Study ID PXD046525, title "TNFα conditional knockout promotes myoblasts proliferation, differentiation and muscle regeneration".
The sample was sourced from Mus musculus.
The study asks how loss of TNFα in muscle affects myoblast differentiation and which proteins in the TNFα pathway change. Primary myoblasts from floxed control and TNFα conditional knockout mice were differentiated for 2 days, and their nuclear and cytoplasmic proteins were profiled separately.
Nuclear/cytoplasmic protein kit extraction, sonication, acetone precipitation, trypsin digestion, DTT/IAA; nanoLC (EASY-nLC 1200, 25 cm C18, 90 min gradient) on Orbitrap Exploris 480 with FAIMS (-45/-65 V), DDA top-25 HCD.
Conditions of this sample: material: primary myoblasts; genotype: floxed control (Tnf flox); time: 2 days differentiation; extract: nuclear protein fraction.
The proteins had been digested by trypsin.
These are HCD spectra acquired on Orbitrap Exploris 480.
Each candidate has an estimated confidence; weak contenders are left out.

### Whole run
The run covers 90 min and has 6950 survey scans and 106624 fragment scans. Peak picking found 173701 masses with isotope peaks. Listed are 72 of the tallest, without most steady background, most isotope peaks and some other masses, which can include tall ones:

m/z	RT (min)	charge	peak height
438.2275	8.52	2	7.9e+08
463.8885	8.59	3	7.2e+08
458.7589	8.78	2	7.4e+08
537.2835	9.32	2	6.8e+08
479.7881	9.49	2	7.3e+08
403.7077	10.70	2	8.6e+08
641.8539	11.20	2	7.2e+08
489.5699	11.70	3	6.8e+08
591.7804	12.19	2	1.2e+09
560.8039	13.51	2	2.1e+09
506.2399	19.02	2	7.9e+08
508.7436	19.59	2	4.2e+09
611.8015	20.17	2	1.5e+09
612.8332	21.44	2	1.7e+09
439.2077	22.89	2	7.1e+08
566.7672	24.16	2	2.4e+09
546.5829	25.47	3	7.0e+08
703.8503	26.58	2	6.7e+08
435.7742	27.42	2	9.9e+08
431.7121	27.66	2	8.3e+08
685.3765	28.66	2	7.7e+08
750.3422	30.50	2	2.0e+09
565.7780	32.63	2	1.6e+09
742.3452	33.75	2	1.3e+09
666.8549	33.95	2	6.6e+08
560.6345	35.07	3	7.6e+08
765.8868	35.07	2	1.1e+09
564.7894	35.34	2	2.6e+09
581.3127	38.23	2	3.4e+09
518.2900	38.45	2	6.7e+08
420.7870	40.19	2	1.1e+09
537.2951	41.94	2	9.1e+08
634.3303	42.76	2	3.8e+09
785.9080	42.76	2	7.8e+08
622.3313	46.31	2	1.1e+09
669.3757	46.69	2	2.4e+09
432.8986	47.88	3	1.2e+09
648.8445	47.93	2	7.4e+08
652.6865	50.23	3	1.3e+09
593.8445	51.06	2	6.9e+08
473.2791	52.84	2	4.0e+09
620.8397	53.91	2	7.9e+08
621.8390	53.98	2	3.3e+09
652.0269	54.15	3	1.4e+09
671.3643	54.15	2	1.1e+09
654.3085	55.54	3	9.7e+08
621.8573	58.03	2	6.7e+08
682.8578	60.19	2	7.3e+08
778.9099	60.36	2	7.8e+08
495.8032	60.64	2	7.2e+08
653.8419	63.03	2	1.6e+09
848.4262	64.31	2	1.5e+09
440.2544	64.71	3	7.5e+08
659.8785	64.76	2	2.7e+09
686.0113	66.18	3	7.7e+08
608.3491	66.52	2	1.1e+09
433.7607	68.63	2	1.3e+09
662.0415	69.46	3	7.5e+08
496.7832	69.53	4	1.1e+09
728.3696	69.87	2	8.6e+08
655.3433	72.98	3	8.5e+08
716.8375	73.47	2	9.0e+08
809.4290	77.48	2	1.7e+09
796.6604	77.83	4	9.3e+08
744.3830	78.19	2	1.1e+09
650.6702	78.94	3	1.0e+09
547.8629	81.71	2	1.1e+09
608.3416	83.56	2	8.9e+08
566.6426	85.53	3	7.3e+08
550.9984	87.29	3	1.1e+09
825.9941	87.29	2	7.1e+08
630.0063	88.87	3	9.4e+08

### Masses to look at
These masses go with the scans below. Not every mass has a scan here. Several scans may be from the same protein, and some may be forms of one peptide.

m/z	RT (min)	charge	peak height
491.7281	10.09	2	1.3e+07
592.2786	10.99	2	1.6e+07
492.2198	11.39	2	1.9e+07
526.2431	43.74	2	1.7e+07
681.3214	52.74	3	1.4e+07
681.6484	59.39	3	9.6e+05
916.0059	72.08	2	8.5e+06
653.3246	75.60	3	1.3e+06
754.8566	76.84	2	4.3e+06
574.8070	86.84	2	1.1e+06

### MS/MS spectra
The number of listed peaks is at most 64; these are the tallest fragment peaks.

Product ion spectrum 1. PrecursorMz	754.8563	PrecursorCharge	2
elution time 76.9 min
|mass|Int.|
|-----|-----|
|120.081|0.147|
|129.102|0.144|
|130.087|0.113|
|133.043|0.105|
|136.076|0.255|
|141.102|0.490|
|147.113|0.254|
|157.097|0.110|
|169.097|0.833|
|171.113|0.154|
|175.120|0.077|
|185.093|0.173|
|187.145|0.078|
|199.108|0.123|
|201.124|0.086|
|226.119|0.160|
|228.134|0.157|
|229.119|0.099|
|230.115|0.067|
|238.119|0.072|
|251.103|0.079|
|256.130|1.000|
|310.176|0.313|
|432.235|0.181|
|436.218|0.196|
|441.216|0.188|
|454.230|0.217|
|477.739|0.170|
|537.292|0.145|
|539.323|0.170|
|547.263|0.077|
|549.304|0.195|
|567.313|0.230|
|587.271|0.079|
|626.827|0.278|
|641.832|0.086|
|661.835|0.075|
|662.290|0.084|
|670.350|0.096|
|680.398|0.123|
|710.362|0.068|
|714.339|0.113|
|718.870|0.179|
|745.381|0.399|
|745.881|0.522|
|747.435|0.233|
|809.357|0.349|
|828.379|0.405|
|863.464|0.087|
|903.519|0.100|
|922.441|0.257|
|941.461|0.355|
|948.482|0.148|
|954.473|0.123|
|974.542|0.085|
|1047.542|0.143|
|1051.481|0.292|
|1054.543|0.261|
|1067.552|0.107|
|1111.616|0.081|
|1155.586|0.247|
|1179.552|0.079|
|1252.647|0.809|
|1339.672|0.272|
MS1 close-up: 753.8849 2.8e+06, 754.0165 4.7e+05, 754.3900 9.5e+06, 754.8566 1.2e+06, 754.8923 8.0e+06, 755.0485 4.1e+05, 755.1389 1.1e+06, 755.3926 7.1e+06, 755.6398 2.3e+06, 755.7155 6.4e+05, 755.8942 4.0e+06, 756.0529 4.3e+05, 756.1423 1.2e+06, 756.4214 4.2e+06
Potential peptides:
* LN[Deamidated]TQEIFDDWAR [90%]
Annotation: 120.081 -> F immonium; 175.120 -> y1; 201.124 -> a2; 229.119 -> b2; 432.235 -> y3; 547.263 -> y4; 587.271 -> b5; 662.290 -> y5; 809.357 -> y6; 922.441 -> y7; 1051.481 -> y8; 1179.552 -> y9

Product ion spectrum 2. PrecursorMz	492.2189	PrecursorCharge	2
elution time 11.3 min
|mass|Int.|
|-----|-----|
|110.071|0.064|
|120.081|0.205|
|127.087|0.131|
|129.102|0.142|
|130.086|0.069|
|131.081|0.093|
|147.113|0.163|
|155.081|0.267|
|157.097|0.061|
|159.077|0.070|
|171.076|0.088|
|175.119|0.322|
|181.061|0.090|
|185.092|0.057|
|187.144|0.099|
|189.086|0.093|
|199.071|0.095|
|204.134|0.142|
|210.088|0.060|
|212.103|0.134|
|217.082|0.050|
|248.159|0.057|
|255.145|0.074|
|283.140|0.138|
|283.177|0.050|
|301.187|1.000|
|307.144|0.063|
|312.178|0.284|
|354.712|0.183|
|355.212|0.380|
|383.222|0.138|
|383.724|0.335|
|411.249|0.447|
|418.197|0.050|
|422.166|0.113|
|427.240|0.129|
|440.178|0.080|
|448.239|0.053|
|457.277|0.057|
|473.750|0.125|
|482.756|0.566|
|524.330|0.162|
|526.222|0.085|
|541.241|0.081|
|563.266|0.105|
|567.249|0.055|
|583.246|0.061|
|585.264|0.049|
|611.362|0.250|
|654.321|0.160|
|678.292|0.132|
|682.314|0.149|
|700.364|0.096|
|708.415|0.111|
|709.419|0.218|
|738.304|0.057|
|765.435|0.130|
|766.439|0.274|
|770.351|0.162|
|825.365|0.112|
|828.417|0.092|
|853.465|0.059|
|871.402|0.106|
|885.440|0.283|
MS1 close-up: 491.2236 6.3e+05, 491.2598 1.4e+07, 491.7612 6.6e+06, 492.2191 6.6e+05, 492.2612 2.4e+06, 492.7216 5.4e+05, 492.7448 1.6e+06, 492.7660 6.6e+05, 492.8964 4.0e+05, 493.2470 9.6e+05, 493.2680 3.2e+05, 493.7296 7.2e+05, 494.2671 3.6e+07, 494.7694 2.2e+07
Potential peptides:
* GTFDN[Deamidated]AETK [90%]
Annotation: 120.081 -> F immonium; 129.102 -> y1-H2O; 130.086 -> y1-NH3; 131.081 -> a2; 147.113 -> y1; 159.077 -> b2; 248.159 -> y2; 448.239 -> y4; 563.266 -> y5; 678.292 -> y6; 825.365 -> y7

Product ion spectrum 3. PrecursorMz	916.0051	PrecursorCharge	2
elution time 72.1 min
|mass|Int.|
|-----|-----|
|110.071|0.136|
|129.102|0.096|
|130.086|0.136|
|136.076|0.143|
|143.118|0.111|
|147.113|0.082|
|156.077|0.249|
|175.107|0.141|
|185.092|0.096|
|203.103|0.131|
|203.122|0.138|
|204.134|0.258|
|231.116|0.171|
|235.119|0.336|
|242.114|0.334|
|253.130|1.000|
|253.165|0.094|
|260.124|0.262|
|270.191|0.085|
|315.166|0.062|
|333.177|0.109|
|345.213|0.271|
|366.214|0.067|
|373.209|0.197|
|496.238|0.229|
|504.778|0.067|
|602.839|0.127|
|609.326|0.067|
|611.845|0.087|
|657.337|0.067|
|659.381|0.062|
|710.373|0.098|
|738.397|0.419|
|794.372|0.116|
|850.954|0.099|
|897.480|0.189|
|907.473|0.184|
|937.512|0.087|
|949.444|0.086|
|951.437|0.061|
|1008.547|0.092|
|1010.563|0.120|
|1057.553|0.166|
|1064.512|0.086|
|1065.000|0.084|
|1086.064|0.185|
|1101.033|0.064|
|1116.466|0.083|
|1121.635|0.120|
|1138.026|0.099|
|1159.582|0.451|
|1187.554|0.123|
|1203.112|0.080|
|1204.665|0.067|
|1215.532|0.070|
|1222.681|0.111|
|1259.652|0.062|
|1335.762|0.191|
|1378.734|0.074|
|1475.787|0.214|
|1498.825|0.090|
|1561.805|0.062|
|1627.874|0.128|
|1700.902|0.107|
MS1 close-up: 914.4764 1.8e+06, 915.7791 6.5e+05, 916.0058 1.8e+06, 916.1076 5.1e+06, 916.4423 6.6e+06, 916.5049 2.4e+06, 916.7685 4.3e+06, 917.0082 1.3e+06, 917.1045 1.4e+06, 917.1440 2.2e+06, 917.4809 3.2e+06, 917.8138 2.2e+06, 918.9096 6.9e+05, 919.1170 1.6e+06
Potential peptides:
* LRPEEALQALTIYEGK [99%]
Annotation: 129.102 -> y1-H2O; 130.086 -> y1-NH3; 136.076 -> Y immonium; 147.113 -> y1; 204.134 -> y2; 253.165 -> b2-NH3; 270.191 -> b2; 315.166 -> y3-H2O; 333.177 -> y3; 496.238 -> y4; 504.778 -> b9^2; 602.839 -> b11-H2O^2; 609.326 -> y5; 611.845 -> b11^2; 659.381 -> b12-H2O^2; 710.373 -> y6; 850.954 -> y15-NH3^2; 937.512 -> b8; 1008.547 -> b9; 1121.635 -> b10; 1204.665 -> b11-H2O; 1222.681 -> b11; 1335.762 -> b12; 1498.825 -> b13; 1561.805 -> y14; 1627.874 -> b14; 1700.902 -> y15-NH3

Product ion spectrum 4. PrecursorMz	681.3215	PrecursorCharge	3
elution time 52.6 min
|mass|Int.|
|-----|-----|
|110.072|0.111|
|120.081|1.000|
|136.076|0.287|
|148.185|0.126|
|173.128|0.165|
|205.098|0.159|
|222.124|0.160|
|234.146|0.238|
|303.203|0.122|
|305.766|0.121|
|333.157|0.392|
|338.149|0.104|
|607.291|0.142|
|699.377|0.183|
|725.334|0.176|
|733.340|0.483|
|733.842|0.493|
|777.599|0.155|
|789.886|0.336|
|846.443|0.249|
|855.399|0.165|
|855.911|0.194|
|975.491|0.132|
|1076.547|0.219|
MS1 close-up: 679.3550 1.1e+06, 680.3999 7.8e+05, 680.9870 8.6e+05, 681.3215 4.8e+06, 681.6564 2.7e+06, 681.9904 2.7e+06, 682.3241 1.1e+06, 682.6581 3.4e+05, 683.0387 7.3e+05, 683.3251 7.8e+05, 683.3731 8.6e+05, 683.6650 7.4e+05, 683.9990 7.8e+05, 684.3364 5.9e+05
Potential peptides:
* FGQMLGSNMTEFHSQISK [99%]
Annotation: 110.072 -> H immonium; 120.081 -> F immonium; 205.098 -> b2; 234.146 -> y2; 333.157 -> b3; 699.377 -> y6; 733.340 -> y13^2; 733.842 -> y13^2 13C; 789.886 -> y14^2; 846.443 -> y7; 855.399 -> y15^2; 975.491 -> y8; 1076.547 -> y9

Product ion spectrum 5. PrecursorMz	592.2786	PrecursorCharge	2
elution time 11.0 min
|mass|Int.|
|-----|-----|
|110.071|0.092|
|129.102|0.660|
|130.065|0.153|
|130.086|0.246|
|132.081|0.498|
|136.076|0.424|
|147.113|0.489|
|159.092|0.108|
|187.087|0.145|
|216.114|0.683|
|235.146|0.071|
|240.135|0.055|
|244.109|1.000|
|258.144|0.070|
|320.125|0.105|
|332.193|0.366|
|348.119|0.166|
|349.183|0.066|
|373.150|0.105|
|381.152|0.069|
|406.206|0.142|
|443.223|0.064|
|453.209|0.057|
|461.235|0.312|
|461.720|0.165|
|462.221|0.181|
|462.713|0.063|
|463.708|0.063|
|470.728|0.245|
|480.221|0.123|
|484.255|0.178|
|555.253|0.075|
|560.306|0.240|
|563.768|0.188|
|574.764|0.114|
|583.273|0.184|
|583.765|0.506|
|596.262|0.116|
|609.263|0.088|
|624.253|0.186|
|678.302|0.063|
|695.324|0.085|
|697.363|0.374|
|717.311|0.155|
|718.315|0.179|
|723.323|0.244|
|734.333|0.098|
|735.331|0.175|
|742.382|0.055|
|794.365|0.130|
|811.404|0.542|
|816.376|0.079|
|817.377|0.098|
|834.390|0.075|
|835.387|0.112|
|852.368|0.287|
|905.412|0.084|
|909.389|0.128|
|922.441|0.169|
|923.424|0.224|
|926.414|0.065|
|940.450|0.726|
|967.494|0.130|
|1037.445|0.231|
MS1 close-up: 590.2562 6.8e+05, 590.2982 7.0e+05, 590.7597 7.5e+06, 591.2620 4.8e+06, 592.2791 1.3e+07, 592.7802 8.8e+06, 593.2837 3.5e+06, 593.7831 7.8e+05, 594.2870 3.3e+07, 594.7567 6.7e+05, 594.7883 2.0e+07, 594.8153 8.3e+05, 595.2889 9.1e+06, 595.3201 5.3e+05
Potential peptides:
* GWENHVEGQK [99%]
Annotation: 110.071 -> H immonium; 129.102 -> y1-H2O; 130.086 -> y1-NH3; 147.113 -> y1; 159.092 -> W immonium; 216.114 -> a2; 244.109 -> b2; 258.144 -> y2-NH3; 332.193 -> y3; 349.183 -> y6^2; 373.150 -> b3; 381.152 -> internal-ENH; 406.206 -> y7^2; 443.223 -> y4-H2O; 461.235 -> y4; 461.720 -> y8-H2O^2; 462.221 -> y8-H2O^2 13C; 470.728 -> y8^2; 480.221 -> internal-ENHV; 555.253 -> y9-NH3^2; 560.306 -> y5; 563.768 -> y9^2; 583.273 -> precursor-H2O^2; 583.765 -> precursor-NH3^2; 596.262 -> a5; 624.253 -> b5; 695.324 -> a6; 697.363 -> y6; 723.323 -> b6; 811.404 -> y7; 852.368 -> b7; 909.389 -> b8; 922.441 -> y8-H2O; 923.424 -> y8-NH3; 940.450 -> y8; 1037.445 -> b9

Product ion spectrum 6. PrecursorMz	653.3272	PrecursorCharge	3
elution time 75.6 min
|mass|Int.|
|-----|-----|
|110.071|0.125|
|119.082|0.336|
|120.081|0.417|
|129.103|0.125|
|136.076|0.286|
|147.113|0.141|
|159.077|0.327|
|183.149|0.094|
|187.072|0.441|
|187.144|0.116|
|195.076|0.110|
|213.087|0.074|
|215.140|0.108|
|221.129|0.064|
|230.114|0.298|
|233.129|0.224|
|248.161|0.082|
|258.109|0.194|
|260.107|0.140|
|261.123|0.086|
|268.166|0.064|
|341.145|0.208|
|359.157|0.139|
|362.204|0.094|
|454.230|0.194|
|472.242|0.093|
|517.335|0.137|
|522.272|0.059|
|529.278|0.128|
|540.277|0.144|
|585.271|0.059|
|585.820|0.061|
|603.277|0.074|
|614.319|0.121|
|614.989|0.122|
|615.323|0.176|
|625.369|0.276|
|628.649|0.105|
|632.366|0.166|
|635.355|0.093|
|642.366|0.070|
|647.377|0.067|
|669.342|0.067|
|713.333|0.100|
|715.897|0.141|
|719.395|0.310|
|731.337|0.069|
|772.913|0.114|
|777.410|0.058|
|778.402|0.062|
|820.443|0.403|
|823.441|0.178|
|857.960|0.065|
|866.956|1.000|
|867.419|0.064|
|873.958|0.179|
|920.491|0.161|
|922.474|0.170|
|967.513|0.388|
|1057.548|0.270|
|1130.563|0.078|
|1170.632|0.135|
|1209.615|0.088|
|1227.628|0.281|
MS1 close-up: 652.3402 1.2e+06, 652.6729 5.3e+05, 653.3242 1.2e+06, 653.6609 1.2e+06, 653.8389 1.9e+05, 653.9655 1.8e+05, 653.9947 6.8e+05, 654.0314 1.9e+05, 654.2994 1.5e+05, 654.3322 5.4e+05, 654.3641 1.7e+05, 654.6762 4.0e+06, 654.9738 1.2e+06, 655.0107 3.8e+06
Potential peptides:
* DAATIMQPYFTSN[Deamidated]GLVTK [99%]
Annotation: 120.081 -> F immonium; 129.103 -> y1-H2O; 136.076 -> Y immonium; 147.113 -> y1; 159.077 -> a2; 187.072 -> b2; 187.144 -> internal-TI-CO; 215.140 -> internal-TI; 230.114 -> a3; 233.129 -> internal-PY-CO; 248.161 -> y2; 258.109 -> b3; 260.107 -> internal-MQ; 261.123 -> internal-PY; 341.145 -> b4-H2O; 359.157 -> b4; 454.230 -> b5-H2O; 472.242 -> b5; 517.335 -> y5; 585.271 -> b6-H2O; 603.277 -> b6; 614.319 -> y11^2; 632.366 -> y6; 669.342 -> y12-H2O^2; 713.333 -> b7-H2O; 719.395 -> y7; 731.337 -> b7; 820.443 -> y8; 967.513 -> y9; 1209.615 -> y11-H2O; 1227.628 -> y11

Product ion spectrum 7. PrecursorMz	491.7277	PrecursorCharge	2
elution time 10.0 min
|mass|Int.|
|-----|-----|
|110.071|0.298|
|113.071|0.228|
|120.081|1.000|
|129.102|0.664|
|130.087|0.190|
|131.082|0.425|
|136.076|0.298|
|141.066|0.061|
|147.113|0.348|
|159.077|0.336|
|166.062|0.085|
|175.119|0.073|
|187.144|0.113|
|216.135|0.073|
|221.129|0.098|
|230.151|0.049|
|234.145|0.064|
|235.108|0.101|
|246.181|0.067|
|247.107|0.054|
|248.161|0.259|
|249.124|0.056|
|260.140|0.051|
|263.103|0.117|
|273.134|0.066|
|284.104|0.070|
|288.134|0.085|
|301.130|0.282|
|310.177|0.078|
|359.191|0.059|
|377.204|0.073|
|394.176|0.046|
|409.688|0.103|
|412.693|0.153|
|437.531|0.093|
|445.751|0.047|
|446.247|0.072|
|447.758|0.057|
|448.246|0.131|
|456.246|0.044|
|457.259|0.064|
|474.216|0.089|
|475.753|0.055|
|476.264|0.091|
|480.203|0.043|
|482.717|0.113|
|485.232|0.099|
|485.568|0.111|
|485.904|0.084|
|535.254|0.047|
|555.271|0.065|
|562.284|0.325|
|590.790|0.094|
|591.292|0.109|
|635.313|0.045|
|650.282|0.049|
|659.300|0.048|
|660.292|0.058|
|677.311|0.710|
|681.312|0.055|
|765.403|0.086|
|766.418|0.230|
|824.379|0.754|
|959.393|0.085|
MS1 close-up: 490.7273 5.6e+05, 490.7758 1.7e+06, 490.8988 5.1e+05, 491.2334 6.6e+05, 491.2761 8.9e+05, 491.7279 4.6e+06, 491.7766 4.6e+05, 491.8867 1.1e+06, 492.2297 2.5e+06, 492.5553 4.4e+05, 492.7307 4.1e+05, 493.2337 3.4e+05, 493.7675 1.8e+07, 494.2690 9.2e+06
Relative to scan 2, the neutral mass is about 0.98 Da lighter. The peaks in common include scan 2's b2, y1, y2 and y4. Shifted by that mass: scan 2's y5 to 562.284, y6 to 677.311, y7 to 824.379.
Potential peptides:
* GTFDNAETK [99%]
Annotation: 120.081 -> F immonium; 129.102 -> y1-H2O; 130.087 -> y1-NH3; 131.082 -> a2; 141.066 -> b2-H2O; 147.113 -> y1; 159.077 -> b2; 221.129 -> internal-TF-CO; 230.151 -> y2-H2O; 235.108 -> internal-FD-CO; 248.161 -> y2; 249.124 -> internal-TF; 263.103 -> internal-FD; 273.134 -> y5-NH3^2; 288.134 -> b3-H2O; 359.191 -> y3-H2O; 377.204 -> y3; 412.693 -> y7^2; 448.246 -> y4; 562.284 -> y5; 659.300 -> y6-H2O; 677.311 -> y6; 824.379 -> y7

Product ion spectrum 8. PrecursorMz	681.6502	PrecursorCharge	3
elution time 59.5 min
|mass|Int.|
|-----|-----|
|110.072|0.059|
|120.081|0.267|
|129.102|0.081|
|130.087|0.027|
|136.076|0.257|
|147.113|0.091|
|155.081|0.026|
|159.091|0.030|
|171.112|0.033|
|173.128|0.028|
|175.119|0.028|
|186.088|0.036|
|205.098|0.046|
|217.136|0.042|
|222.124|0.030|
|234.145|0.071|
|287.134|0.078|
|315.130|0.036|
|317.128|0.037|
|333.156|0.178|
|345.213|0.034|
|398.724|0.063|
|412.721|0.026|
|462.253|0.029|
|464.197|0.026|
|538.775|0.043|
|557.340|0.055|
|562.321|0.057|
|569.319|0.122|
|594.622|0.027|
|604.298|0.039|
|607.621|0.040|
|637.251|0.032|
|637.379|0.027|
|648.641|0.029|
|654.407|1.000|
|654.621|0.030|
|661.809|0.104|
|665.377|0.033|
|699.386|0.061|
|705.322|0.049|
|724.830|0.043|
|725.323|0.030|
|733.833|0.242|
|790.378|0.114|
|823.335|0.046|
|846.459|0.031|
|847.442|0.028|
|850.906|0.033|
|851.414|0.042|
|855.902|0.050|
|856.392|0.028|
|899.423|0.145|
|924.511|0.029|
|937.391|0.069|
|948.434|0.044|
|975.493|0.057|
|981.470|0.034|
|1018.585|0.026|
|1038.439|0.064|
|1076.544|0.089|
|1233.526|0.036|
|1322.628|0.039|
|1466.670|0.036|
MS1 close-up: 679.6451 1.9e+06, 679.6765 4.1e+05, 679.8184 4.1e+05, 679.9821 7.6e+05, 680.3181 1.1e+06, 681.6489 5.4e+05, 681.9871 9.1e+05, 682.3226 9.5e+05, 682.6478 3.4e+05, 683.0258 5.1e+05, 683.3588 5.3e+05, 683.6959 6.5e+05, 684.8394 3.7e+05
Against scan 4, this peptide measures about 0.99 Da heavier. Recurring here: scan 4's b2, b3, y2, y6, y7, y8 and y9. Shifted by that mass, divided by the ion's charge: scan 4's y13^2 to 733.833, y14^2 to 790.378, y15^2 to 855.902.
Potential peptides:
* FGQMLGSN[Deamidated]MTEFHSQISK [98%]
Annotation: 110.072 -> H immonium; 120.081 -> F immonium; 129.102 -> y1-H2O; 130.087 -> y1-NH3; 147.113 -> y1; 205.098 -> b2; 234.145 -> y2; 317.128 -> internal-GQM; 333.156 -> b3; 464.197 -> b4; 538.775 -> y9^2; 562.321 -> y5; 604.298 -> y10^2; 661.809 -> y11^2; 699.386 -> y6; 705.322 -> y12^2; 724.830 -> y13-H2O^2; 725.323 -> y13-NH3^2; 733.833 -> y13^2; 790.378 -> y14^2; 846.459 -> y7; 855.902 -> y15^2; 948.434 -> y17^2; 975.493 -> y8; 1076.544 -> y9; 1322.628 -> y11; 1466.670 -> y13

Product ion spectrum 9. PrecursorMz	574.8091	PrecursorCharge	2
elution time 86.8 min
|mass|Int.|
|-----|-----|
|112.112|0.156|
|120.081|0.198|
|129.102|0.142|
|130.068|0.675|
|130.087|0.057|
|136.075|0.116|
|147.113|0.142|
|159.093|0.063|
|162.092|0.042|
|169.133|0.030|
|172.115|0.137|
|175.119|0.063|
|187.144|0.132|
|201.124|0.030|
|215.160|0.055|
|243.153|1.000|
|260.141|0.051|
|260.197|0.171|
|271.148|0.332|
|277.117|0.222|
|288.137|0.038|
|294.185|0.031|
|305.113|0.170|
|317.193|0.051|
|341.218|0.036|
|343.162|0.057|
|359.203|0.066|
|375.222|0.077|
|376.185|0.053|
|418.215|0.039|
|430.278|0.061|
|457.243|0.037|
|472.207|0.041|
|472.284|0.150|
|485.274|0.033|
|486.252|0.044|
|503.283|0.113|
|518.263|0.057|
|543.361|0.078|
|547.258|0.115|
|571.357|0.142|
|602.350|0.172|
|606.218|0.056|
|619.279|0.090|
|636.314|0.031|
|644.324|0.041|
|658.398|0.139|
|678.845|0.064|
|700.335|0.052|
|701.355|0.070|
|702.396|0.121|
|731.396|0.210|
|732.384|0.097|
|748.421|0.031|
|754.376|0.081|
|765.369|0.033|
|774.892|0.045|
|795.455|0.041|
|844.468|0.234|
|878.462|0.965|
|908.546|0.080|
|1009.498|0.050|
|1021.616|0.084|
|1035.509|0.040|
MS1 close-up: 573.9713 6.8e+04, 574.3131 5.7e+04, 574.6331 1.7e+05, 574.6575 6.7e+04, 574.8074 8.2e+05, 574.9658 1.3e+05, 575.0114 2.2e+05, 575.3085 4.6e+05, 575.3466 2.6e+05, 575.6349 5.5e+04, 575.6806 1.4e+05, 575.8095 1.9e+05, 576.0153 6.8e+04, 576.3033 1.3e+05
Potential peptides:
* [Delta:H(2)C(2)]-IMFEVQDLK [80%]
Annotation: 112.112 -> a1; 120.081 -> F immonium; 129.102 -> y1-H2O; 130.087 -> y1-NH3; 147.113 -> y1; 243.153 -> a2; 260.197 -> y2; 271.148 -> b2; 277.117 -> internal-FE; 343.162 -> internal-VQD; 375.222 -> y3; 376.185 -> internal-FEV; 418.215 -> b3; 472.207 -> internal-EVQD; 485.274 -> y4-H2O; 486.252 -> y4-NH3; 503.283 -> y4; 547.258 -> b4; 602.350 -> y5; 731.396 -> y6; 878.462 -> y7; 1009.498 -> y8

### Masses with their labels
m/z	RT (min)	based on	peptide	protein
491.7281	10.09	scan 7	GTFDNAETK	Dync1h1
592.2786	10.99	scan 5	GWENHVEGQK	Dync1h1
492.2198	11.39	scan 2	GTFDN[Deamidated]AETK	Dync1h1
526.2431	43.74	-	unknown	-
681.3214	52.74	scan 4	FGQMLGSNMTEFHSQISK	Dync1h1
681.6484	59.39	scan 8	FGQMLGSN[Deamidated]MTEFHSQISK	Dync1h1
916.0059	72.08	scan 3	LRPEEALQALTIYEGK	Dync1h1
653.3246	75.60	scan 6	DAATIMQPYFTSN[Deamidated]GLVTK	Dync1h1
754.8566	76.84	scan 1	LN[Deamidated]TQEIFDDWAR	Dync1h1
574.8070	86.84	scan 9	[Delta:H(2)C(2)]-IMFEVQDLK (uncertain)	Dync1h1, if the peptide is right

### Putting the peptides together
- Scans 1, 2, 3, 4, 5, 6, 7 and 8: 6 peptides of Cytoplasmic dynein 1 heavy chain 1 (Dync1h1, Q9JHU4). These scans cover residues 670-679, 691-702, 1089-1097, 1129-1146, 1269-1284 and 2416-2433 of its 4644 residues. Scan 9 may belong here too.